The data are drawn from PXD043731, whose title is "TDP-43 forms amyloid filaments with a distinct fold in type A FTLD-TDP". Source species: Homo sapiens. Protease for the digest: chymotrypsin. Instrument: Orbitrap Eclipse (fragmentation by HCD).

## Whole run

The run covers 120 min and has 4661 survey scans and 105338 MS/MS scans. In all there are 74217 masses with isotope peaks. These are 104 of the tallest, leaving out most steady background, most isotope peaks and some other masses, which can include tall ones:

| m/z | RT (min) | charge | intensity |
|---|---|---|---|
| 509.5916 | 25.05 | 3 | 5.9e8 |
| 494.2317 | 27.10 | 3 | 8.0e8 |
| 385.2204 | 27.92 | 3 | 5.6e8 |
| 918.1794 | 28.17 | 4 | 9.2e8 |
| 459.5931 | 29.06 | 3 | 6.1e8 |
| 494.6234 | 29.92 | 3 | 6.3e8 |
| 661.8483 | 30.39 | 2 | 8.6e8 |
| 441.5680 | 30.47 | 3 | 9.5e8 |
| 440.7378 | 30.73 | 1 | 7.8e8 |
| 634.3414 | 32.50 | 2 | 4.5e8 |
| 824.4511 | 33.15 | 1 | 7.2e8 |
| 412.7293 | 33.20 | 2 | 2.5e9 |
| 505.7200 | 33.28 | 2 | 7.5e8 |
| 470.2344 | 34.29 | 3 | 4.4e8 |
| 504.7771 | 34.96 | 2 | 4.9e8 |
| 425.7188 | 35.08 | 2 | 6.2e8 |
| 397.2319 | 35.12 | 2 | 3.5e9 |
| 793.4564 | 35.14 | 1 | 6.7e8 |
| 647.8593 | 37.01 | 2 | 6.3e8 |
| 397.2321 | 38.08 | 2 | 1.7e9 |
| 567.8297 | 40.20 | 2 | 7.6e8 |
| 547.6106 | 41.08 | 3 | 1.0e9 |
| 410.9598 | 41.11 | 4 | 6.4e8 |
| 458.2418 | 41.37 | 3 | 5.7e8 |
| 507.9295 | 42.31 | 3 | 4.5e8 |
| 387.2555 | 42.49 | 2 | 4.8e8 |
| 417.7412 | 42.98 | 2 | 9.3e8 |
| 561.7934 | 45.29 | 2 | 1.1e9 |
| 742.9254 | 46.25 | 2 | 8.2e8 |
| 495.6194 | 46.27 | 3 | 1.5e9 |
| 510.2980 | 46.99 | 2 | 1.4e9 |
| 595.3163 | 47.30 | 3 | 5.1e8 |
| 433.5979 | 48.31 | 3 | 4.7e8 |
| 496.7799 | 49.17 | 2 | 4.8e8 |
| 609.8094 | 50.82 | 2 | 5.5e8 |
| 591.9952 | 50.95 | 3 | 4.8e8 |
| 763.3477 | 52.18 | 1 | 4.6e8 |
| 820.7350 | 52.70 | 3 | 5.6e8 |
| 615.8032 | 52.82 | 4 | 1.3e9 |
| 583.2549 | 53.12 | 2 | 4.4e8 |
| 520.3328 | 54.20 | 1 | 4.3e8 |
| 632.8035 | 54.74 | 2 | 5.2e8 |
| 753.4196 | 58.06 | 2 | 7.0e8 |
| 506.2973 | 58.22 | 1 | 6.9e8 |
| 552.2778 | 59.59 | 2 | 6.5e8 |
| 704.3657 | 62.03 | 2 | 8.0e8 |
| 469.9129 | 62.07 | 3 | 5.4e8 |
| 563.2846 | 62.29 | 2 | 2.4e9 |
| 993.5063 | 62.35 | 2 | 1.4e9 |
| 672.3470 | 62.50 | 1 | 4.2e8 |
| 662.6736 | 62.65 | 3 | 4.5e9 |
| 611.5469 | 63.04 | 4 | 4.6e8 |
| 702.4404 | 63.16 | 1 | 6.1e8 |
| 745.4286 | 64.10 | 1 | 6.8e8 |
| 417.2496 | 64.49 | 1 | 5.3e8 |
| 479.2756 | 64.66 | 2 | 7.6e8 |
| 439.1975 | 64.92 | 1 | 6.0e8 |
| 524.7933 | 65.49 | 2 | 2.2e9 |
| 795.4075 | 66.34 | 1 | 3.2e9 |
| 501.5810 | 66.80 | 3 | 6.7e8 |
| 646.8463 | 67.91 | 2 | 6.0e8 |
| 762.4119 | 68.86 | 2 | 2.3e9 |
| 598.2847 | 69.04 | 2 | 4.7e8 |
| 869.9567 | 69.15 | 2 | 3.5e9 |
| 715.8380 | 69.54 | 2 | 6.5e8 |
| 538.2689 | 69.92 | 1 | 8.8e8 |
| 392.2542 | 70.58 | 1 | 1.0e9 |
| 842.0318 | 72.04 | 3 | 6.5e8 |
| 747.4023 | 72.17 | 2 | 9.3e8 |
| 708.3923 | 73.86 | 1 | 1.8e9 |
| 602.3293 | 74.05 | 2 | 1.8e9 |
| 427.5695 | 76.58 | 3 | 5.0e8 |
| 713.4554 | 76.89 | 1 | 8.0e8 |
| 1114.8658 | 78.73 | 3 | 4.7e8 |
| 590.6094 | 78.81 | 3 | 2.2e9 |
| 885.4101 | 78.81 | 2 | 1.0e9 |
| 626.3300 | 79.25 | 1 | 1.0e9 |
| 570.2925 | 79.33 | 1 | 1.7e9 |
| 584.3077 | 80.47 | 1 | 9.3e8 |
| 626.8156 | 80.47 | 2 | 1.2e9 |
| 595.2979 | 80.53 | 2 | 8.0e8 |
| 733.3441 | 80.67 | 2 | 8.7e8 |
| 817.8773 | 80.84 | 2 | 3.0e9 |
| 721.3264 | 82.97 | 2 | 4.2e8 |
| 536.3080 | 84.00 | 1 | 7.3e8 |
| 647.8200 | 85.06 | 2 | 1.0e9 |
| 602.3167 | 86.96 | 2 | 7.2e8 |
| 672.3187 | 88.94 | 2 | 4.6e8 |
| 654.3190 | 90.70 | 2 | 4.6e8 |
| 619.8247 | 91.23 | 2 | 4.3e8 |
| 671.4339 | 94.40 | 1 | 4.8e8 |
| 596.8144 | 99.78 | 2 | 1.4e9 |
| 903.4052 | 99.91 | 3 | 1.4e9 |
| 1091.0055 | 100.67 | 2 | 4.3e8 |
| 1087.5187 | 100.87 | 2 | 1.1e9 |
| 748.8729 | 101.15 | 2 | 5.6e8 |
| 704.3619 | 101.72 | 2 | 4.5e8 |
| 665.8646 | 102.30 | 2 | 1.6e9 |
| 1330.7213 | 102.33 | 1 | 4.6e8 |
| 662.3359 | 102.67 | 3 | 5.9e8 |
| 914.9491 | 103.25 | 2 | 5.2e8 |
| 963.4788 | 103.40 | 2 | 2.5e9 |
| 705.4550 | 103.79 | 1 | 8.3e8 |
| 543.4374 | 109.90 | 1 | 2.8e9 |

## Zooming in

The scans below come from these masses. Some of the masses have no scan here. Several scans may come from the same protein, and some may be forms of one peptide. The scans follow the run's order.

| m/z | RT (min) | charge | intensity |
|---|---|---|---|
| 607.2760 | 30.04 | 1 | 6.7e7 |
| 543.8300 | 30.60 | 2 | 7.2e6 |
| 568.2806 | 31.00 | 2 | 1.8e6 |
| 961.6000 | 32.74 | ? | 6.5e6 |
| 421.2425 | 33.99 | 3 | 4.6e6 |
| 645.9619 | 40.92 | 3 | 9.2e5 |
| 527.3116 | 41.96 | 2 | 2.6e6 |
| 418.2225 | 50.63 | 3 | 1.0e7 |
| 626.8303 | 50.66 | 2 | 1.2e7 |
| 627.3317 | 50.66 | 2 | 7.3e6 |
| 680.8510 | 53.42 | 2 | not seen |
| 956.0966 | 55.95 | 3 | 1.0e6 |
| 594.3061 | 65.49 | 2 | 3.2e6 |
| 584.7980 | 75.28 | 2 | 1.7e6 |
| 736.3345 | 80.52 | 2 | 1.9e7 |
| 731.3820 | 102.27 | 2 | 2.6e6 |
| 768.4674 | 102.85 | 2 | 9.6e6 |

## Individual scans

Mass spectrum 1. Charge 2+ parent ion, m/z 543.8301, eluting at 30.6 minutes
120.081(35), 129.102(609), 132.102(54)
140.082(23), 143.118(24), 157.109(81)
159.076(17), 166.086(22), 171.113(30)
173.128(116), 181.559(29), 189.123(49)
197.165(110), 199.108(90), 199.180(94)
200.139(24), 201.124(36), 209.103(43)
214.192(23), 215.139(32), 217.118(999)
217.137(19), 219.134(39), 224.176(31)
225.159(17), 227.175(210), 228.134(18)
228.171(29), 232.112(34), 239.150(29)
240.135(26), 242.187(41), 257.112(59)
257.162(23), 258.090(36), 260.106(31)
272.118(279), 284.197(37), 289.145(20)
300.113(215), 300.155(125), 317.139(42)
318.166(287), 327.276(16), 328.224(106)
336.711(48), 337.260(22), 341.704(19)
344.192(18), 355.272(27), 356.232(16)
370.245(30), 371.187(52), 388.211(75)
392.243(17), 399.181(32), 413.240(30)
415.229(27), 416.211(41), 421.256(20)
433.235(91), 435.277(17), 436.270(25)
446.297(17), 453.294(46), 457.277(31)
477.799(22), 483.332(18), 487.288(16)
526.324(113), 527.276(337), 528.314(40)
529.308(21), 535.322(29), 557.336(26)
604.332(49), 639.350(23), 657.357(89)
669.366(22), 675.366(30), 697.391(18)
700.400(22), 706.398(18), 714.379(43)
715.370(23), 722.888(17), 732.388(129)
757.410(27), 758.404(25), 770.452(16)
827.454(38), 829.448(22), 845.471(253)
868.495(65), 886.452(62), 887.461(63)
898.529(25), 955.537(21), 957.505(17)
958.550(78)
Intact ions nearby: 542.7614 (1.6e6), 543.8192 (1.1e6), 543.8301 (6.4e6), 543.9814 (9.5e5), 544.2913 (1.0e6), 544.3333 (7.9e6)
Call: KILGAKSAEGL - 99%
Labelled peaks:
132.102 → y1
171.113 → y2-H2O
189.123 → y2
214.192 → a2
224.176 → b2-H2O
225.159 → b2-NH3
242.187 → b2
257.162 → internal GAK
284.197 → internal ILG
300.155 → y3-H2O
318.166 → y3
327.276 → a3
337.260 → b3-H2O
344.192 → internal GAKS
355.272 → b3
370.245 → internal LGAK
416.211 → internal KSAE
483.332 → b5
535.322 → precursor-NH3++
604.332 → y6
657.357 → y7-H2O
675.366 → y7
714.379 → y8-H2O
715.370 → y8-NH3
732.388 → y8
827.454 → y9-H2O
845.471 → y9
898.529 → b9
958.550 → y10

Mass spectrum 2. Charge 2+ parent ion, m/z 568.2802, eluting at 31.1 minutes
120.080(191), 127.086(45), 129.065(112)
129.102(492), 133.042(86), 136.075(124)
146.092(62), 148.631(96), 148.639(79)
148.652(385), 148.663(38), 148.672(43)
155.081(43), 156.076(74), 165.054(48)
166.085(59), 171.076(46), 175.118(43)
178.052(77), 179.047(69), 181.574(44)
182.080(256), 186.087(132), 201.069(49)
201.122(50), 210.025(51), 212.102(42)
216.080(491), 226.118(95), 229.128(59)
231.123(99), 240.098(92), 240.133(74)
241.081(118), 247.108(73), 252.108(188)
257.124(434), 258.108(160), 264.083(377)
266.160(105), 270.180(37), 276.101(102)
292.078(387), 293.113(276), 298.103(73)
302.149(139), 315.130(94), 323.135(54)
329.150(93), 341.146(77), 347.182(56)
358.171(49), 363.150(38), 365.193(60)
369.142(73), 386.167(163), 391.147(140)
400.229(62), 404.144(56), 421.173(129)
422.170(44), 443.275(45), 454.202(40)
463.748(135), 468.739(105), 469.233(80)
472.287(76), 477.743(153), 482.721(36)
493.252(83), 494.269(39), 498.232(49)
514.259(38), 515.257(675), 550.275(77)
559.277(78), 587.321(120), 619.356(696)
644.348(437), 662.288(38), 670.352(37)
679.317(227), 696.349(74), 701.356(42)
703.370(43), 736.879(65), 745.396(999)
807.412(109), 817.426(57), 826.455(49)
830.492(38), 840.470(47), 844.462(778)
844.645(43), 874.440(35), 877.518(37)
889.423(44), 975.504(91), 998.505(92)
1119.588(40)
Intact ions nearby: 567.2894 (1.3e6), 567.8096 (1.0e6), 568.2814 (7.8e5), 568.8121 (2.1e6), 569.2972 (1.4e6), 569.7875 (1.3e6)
Call: HNLQGEKFY - 99%
Labelled peaks:
120.080 → F immonium
136.075 → Y immonium
182.080 → y1
252.108 → b2
329.150 → y2
347.182 → b3-H2O
365.193 → b3
468.739 → b8-H2O++
469.233 → b8-NH3++
477.743 → b8++
493.252 → b4
550.275 → b5
559.277 → precursor-H2O++
662.288 → b6-NH3
679.317 → b6
807.412 → b7
998.505 → y8

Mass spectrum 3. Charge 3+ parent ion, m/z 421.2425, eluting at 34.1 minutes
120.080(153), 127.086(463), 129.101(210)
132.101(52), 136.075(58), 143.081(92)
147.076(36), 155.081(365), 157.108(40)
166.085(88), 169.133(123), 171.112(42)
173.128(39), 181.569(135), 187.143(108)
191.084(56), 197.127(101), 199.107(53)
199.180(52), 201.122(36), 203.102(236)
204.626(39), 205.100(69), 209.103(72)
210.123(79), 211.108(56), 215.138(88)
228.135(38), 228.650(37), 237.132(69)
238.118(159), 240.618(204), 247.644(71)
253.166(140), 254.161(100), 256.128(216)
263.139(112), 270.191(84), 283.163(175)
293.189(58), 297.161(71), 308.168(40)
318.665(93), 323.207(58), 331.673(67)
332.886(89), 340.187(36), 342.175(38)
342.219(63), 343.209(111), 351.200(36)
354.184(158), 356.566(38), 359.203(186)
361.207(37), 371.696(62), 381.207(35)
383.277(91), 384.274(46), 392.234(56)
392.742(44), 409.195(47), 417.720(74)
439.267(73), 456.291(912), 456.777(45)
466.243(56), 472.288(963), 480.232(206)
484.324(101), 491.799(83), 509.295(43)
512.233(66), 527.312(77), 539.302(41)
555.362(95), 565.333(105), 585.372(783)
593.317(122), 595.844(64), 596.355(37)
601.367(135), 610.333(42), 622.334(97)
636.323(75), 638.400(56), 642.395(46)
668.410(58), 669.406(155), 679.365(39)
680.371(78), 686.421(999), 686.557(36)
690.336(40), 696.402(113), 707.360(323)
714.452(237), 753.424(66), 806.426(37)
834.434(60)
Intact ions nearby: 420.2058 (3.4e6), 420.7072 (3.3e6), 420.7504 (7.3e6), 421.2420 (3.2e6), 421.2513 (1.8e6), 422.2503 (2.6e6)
Call: AHRDINVPRAL - 99%
Labelled peaks:
132.101 → y1
209.103 → b2
228.650 → y4++
240.618 → b4++
297.161 → b5++
342.219 → y3-NH3
354.184 → b6++
409.195 → internal HRD
439.267 → y4-NH3
456.291 → y4
480.232 → b4
527.312 → y9++
555.362 → y5
593.317 → b5
595.844 → y10++
669.406 → y6
679.365 → a6
690.336 → b6-NH3
707.360 → b6
806.426 → b7

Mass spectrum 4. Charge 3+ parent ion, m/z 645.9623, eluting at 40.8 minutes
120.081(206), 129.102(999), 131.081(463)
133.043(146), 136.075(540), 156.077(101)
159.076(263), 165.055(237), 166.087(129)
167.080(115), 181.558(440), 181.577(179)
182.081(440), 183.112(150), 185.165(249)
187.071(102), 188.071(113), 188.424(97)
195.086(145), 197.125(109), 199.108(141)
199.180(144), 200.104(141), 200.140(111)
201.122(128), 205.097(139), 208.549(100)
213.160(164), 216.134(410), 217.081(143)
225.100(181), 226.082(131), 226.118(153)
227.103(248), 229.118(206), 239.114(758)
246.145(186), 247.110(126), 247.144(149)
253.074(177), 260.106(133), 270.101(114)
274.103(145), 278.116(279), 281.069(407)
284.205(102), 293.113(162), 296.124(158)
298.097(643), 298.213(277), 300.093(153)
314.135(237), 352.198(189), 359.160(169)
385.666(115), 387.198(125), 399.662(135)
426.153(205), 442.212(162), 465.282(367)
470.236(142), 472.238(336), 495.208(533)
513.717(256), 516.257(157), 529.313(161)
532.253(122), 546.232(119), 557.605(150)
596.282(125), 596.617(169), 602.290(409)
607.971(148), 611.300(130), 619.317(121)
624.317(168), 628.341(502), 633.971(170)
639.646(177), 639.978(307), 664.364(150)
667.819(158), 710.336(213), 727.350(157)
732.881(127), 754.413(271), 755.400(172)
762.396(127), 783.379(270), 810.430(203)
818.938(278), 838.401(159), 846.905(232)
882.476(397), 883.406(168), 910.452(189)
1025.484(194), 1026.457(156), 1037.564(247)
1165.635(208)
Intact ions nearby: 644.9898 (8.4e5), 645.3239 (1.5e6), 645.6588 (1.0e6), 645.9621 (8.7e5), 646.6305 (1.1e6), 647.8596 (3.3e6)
Call: SADYHSHLDSLSKPSEY - 98%
Labelled peaks:
131.081 → a2
136.075 → Y immonium
159.076 → b2
182.081 → y1
274.103 → b3
293.113 → y2-H2O
399.662 → b7++
495.208 → y4
513.717 → b9++
710.336 → y6
910.452 → y8
1025.484 → y9

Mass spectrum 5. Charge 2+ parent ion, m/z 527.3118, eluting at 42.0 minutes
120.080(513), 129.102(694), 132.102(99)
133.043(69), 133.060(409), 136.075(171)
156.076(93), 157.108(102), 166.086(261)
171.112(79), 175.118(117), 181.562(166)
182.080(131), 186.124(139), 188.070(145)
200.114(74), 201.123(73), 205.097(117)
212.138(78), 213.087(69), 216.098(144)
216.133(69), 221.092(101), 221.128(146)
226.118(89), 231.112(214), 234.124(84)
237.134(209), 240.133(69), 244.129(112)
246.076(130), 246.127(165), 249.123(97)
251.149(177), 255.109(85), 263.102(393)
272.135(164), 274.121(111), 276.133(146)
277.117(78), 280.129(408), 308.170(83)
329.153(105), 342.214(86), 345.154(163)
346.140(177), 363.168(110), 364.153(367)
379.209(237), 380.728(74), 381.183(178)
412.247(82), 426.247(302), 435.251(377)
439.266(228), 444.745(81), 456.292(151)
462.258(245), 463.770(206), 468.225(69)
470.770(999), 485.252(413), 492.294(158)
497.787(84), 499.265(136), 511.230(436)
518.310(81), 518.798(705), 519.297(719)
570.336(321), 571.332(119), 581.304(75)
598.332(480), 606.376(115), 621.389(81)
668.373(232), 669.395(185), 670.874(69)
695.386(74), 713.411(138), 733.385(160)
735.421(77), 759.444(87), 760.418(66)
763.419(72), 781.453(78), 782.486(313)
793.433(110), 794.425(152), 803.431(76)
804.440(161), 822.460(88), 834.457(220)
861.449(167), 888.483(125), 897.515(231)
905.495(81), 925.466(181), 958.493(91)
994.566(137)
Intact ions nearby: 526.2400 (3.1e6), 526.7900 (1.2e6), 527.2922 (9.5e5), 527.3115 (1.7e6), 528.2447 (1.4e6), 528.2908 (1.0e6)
Relative to scan 3, this peptide measures about 208.10 Da lighter. Shared peaks include scan 3's y1, y4 and y6. Shifted by that mass: scan 3's b4 to 272.135 (b2 here), b6 to 499.265 (b4 here), b7 to 598.332 (b5 here).
Call: RDINVPRAL - 99%
Labelled peaks:
132.102 → y1
255.109 → b2-NH3
272.135 → b2
342.214 → y3-NH3
426.247 → b7++
439.266 → y4-NH3
456.292 → y4
499.265 → b4
518.310 → precursor-H2O++
518.798 → precursor-NH3++
519.297 → precursor-NH3++ iso1
570.336 → a5
581.304 → b5-NH3
598.332 → b5
669.395 → y6
695.386 → b6
782.486 → y7
834.457 → b7-NH3
897.515 → y8
905.495 → b8-NH3

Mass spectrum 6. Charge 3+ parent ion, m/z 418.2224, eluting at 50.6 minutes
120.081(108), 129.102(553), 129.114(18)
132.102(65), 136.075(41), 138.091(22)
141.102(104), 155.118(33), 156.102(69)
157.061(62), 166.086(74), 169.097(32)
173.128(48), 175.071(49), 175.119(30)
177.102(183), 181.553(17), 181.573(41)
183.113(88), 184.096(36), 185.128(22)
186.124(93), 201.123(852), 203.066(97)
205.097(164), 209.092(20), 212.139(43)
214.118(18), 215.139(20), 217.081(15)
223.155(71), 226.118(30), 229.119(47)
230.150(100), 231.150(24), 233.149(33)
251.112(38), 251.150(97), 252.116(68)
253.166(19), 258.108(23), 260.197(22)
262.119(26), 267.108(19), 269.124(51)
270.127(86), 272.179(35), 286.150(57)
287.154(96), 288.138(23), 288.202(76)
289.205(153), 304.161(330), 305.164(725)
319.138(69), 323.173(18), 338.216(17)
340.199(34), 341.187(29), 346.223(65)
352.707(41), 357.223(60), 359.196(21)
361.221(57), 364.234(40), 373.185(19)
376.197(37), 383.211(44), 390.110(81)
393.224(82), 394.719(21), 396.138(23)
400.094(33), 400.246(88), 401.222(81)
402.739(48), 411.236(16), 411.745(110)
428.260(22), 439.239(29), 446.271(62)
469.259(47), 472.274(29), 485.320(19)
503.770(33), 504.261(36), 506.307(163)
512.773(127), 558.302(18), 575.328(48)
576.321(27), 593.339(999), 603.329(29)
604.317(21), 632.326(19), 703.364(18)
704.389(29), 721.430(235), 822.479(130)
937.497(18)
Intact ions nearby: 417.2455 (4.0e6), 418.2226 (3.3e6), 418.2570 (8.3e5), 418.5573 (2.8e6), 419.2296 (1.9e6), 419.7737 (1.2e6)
Call: DLSDTKSIRAF - 99%
Labelled peaks:
120.081 → F immonium
129.114 → R immonium
166.086 → y1
201.123 → a2
229.119 → b2
352.707 → y6-NH3++
357.223 → internal SIR
361.221 → y6++
376.197 → y3-NH3
393.224 → y3
402.739 → y7-H2O++
411.745 → y7++
428.260 → internal SIRA
469.259 → y8++
485.320 → internal KSIR
503.770 → y9-H2O++
504.261 → y9-NH3++
506.307 → y4
512.773 → y9++
575.328 → y5-H2O
593.339 → y5
721.430 → y6
822.479 → y7

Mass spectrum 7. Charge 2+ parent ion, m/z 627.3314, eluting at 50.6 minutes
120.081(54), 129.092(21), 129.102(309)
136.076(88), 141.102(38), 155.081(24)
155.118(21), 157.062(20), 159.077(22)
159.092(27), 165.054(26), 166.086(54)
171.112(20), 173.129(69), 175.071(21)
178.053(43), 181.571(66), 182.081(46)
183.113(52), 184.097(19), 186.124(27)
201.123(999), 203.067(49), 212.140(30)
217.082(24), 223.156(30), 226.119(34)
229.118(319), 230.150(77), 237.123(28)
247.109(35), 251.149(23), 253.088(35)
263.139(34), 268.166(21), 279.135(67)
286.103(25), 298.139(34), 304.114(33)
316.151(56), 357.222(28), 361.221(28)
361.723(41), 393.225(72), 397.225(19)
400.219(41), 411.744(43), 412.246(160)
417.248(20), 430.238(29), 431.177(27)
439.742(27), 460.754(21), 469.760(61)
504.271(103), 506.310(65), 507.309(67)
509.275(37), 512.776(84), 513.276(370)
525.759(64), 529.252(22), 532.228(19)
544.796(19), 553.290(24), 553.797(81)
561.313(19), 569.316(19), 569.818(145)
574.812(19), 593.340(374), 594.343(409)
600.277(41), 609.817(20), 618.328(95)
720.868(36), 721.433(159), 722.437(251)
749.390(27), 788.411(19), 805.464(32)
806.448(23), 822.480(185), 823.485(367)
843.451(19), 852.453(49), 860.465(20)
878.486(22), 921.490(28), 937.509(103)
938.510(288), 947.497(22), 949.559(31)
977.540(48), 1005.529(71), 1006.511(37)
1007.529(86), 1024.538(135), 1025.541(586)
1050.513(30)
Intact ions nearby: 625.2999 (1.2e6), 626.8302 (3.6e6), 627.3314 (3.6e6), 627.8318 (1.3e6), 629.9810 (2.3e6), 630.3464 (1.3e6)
Call: DLSDTKSIRAF via the M+1 peak - 99%
Labelled peaks:
120.081 → F immonium
166.086 → y1
201.123 → a2
229.118 → b2
237.123 → y2
286.103 → internal SDT-H2O
298.139 → b3-H2O
304.114 → internal SDT
316.151 → b3
357.222 → internal SIR
361.221 → y6++
361.723 → y6++ iso1
393.225 → y3
411.744 → y7++
412.246 → y7++ iso1
431.177 → b4
506.310 → y4
507.309 → y4 iso1
512.776 → y9++
513.276 → y9++ iso1
532.228 → b5
569.316 → y10++
569.818 → y10++ iso1
593.340 → y5
594.343 → y5 iso1
721.433 → y6
722.437 → y6 iso1
822.480 → y7
823.485 → y7 iso1
937.509 → y8
938.510 → y8 iso1
1024.538 → y9
1025.541 → y9 iso1

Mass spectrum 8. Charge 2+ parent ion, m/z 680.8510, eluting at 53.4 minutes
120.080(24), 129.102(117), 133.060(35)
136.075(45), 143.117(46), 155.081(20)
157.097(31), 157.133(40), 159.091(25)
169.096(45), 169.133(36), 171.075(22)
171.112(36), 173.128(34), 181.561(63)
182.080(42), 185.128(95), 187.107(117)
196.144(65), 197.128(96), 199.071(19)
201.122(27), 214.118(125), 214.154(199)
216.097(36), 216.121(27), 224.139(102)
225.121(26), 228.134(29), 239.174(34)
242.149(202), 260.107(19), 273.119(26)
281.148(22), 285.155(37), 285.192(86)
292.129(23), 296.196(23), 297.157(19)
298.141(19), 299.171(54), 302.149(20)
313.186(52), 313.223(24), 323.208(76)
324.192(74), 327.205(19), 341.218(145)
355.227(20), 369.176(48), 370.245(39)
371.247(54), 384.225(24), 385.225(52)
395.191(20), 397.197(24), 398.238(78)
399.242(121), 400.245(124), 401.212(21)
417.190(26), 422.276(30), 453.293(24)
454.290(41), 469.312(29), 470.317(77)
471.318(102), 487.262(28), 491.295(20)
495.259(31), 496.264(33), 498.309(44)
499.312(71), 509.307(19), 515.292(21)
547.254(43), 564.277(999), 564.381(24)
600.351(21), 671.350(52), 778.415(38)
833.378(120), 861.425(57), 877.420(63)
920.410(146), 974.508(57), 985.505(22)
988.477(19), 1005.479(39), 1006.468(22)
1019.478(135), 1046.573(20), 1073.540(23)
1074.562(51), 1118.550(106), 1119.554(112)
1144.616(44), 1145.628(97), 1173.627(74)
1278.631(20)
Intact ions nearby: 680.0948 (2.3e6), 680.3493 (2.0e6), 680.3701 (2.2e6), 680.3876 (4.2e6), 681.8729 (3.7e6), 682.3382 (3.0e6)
Call: QLVVSPGDPREY via the M+1 peak - 99%
Labelled peaks:
136.075 → Y immonium
155.081 → internal PG
169.096 → internal VS-H2O
182.080 → y1
187.107 → internal VS
214.154 → a2
224.139 → b2-H2O
225.121 → b2-NH3
242.149 → b2
313.223 → a3
323.208 → b3-H2O
324.192 → b3-NH3
341.218 → b3
417.190 → y7++
422.276 → b4-H2O
509.307 → b5-H2O
547.254 → y4-NH3
564.277 → y4
778.415 → b8-H2O
833.378 → y7
920.410 → y8
1019.478 → y9
1118.550 → y10
1119.554 → y10 iso1

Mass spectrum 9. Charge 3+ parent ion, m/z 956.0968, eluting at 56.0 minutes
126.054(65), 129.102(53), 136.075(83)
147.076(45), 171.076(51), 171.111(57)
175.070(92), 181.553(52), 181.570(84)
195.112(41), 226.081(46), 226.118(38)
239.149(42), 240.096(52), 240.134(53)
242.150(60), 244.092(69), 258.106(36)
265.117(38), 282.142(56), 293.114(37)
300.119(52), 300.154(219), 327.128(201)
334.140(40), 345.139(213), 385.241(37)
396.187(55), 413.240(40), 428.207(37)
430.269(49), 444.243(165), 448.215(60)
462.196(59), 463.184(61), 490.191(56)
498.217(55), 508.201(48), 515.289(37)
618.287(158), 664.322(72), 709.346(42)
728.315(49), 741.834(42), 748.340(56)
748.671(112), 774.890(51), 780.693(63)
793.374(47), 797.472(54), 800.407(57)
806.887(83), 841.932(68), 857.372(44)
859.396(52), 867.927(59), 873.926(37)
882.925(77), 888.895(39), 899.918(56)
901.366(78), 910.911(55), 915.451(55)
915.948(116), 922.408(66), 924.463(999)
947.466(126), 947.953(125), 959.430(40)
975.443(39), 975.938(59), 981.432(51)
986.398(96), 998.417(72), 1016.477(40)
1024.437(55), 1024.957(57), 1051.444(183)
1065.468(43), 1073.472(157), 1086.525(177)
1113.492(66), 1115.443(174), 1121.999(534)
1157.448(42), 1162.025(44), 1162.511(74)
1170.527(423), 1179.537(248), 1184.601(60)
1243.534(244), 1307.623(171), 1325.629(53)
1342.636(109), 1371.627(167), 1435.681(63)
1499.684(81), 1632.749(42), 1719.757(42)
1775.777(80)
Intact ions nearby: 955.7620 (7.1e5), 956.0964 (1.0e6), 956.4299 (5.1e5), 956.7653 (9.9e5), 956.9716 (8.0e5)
Call: SSSTYPPPSWGSSSDQQPSRVSHEQF via the M+1 peak - 90%
Labelled peaks:
136.075 → Y immonium
147.076 → a2
175.070 → b2
244.092 → b3-H2O
282.142 → internal PPS
345.139 → b4-H2O
508.201 → b5-H2O
981.432 → y17++
1073.472 → y19++
1086.525 → y9
1113.492 → y20-NH3++
1121.999 → y20++
1170.527 → y21++
1243.534 → y22-NH3++
1342.636 → y11
1775.777 → y16

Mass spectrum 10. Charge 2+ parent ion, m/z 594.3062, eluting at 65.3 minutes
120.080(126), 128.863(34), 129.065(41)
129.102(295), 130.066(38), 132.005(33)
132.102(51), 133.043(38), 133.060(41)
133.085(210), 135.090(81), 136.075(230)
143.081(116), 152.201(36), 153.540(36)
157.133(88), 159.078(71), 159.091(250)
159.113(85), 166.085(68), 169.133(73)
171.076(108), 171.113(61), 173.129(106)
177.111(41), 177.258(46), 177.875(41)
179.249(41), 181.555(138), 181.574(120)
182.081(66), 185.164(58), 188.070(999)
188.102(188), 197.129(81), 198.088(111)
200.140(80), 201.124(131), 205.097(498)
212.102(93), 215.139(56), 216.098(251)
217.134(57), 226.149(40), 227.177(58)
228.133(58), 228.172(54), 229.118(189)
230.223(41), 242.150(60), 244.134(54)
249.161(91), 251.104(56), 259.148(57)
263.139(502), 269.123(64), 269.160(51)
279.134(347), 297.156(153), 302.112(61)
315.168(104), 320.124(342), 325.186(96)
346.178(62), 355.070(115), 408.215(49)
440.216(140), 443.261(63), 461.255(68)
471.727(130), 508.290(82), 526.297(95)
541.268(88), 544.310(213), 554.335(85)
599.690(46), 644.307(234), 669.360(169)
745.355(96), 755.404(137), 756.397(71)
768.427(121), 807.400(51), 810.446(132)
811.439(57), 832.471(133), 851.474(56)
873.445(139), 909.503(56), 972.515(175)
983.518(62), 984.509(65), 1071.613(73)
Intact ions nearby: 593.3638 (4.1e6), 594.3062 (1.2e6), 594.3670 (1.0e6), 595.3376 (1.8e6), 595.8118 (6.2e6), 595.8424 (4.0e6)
Call: NTVKTPNLDW - 99%
Labelled peaks:
159.091 → W immonium
188.102 → a2
198.088 → b2-H2O
205.097 → y1
216.098 → b2
297.156 → b3-H2O
302.112 → y2-H2O
315.168 → b3
320.124 → y2
325.186 → internal PNL
440.216 → internal PNLD
443.261 → b4
526.297 → b5-H2O
544.310 → b5
644.307 → y5
745.355 → y6
755.404 → b7
873.445 → y7
972.515 → y8
983.518 → b9

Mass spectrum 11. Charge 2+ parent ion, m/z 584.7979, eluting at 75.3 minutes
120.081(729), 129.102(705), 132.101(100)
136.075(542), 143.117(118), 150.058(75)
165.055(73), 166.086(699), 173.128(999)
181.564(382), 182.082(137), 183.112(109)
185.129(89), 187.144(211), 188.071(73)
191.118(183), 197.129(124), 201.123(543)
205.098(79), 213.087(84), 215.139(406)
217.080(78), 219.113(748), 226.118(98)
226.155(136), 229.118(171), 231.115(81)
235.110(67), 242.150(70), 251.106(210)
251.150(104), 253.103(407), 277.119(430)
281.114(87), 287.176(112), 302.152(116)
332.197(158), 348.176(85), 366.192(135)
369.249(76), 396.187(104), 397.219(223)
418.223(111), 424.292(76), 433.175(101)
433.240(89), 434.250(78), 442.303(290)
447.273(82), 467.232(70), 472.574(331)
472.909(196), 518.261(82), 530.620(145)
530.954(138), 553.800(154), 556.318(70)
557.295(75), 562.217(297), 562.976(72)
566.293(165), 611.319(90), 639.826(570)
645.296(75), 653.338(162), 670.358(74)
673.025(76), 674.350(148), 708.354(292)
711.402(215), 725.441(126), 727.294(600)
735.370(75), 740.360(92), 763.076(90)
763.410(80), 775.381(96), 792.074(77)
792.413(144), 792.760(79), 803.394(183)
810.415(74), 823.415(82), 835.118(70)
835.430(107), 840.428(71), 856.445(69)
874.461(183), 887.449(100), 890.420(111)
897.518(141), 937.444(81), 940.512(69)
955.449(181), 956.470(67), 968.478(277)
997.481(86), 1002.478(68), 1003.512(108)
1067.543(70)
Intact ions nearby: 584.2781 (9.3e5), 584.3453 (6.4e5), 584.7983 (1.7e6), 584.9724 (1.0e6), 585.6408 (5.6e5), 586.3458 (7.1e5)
Call: TVKLPDGYEF - 99%
Labelled peaks:
120.081 → F immonium
136.075 → Y immonium
166.086 → y1
173.128 → a2
183.112 → b2-H2O
201.123 → b2
277.119 → y2-H2O
424.292 → b4-H2O
433.175 → internal PDGY
442.303 → b4
562.217 → internal PDGYE
711.402 → b7
727.294 → y6
874.461 → b8
968.478 → y8
1003.512 → b9
1067.543 → y9

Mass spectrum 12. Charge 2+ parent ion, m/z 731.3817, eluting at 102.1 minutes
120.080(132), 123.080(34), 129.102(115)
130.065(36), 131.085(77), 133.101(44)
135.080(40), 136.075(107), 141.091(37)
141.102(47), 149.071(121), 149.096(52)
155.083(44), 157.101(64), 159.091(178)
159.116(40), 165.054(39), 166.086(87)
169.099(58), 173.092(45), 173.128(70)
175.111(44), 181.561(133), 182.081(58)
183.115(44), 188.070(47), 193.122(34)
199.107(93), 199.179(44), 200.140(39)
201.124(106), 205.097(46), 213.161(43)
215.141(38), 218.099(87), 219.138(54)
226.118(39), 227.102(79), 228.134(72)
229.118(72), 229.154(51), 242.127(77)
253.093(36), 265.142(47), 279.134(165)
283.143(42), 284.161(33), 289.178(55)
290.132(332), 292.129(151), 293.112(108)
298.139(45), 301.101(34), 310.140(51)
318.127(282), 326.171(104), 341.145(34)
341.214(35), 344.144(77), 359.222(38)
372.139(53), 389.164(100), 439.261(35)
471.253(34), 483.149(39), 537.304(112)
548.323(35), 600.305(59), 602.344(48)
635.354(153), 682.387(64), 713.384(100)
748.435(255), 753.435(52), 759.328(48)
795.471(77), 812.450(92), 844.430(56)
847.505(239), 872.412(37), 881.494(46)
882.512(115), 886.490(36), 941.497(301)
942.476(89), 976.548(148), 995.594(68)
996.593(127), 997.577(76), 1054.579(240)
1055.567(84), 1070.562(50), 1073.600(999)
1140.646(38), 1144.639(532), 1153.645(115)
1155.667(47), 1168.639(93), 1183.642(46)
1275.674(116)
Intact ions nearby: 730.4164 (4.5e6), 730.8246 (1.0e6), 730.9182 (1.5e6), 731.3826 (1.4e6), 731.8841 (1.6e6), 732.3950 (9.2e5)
Call: WMAPEVISRLPY - 99%
Labelled peaks:
136.075 → Y immonium
141.102 → internal AP-CO
159.091 → W immonium
169.099 → internal AP
173.128 → internal IS-CO
182.081 → y1
183.115 → internal IS-H2O
199.107 → internal PE-CO
201.124 → internal IS
213.161 → internal VI
227.102 → internal PE
229.118 → internal EV
279.134 → y2
290.132 → a2
298.139 → internal APE
318.127 → b2
326.171 → internal PEV
389.164 → b3
537.304 → y9++
548.323 → y4
635.354 → y5
682.387 → internal PEVISR
748.435 → y6
847.505 → y7
976.548 → y8
1073.600 → y9
1144.639 → y10
1183.642 → b10
1275.674 → y11

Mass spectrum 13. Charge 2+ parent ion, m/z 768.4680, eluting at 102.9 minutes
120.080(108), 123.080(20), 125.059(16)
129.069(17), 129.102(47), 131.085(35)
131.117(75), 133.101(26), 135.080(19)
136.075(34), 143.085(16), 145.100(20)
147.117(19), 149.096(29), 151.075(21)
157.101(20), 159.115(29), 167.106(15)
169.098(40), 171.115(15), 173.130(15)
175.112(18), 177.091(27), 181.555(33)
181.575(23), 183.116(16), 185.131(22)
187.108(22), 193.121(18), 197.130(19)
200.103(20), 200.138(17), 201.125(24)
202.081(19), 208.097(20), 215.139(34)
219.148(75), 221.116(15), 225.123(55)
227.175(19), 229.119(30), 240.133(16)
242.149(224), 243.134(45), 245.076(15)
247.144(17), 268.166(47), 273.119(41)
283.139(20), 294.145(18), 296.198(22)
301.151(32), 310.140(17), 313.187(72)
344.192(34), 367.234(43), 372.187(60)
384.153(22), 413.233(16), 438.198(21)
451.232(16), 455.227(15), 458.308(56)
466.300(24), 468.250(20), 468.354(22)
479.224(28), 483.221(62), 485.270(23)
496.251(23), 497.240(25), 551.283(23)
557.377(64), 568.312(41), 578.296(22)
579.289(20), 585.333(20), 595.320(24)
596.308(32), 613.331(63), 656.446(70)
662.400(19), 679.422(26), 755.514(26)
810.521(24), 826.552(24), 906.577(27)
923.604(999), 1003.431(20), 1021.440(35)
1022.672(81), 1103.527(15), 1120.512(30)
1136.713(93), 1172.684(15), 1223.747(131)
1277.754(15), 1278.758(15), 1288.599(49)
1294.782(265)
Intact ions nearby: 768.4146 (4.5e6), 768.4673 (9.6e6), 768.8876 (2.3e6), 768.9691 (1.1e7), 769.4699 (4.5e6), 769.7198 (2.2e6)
Call: LQASNVPAVVVGRLL - 99%
Labelled peaks:
169.098 → internal PA
197.130 → internal VP
200.103 → internal QA
202.081 → internal SN
225.123 → b2-NH3
227.175 → y2-H2O
242.149 → b2
268.166 → internal VPA
273.119 → internal ASN
283.139 → internal SNV-H2O
301.151 → internal SNV
313.187 → b3
367.234 → internal VPAV
372.187 → internal ASNV
458.308 → y4
466.300 → internal PAVVV
496.251 → b5-H2O
497.240 → b5-NH3
557.377 → y5
585.333 → a6
595.320 → b6-H2O
596.308 → b6-NH3
613.331 → b6
656.446 → y6
755.514 → y7
826.552 → y8
906.577 → y9-NH3
923.604 → y9
1022.672 → y10
1136.713 → y11
1223.747 → y12
1277.754 → y13-NH3
1278.758 → y13-NH3 iso1
1294.782 → y13

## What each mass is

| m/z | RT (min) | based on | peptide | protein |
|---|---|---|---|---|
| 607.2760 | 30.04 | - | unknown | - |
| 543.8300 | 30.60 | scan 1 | KILGAKSAEGL | MPDU1 |
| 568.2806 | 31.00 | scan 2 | HNLQGEKFY | RDH11 |
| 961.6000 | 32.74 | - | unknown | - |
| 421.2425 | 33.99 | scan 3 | AHRDINVPRAL | SHISA7 |
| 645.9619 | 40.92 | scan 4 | SADYHSHLDSLSKPSEY | PAK5 |
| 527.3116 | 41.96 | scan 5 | RDINVPRAL | SHISA7 |
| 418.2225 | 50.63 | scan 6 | DLSDTKSIRAF | RDH11 (or a close relative) |
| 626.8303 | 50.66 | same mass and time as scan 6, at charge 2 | DLSDTKSIRAF | RDH11 (or a close relative) |
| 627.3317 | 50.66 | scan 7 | DLSDTKSIRAF via the M+1 peak | RDH11 (or a close relative) |
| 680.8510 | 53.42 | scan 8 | QLVVSPGDPREY via the M+1 peak | PAK5 |
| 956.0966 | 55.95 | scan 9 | SSSTYPPPSWGSSSDQQPSRVSHEQF via the M+1 peak | PAK5 |
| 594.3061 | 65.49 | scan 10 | NTVKTPNLDW | SHISA7 |
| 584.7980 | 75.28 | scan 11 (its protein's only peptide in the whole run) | TVKLPDGYEF | LGALS1 (rests on one peptide) |
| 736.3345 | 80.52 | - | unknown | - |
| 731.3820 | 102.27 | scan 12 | WMAPEVISRLPY | PAK5 |
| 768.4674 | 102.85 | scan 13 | LQASNVPAVVVGRLL | MPDU1 |

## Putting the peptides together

- Scans 1 and 13: 2 peptides of Mannose-P-dolichol utilization defect 1 protein (MPDU1, O75352). These scans cover residues 64-74 and 157-171 of its 247 residues.
- Scans 2, 6 and 7: 2 peptides of Retinol dehydrogenase 11 (RDH11, Q8TC12). These scans cover residues 100-110 and 188-196 of its 318 residues. 1 of the peptides could also come from a close relative.
- Scans 3, 5 and 10: 3 peptides of Protein shisa-7 (SHISA7, A6NL88). These scans cover residues 216-226 and 268-277 of its 538 residues.
- Scans 4, 8, 9 and 12: 4 peptides of Serine/threonine-protein kinase PAK 5 (PAK5, Q9P286). These scans cover residues 196-212, 407-432, 437-448 and 609-620 of its 719 residues.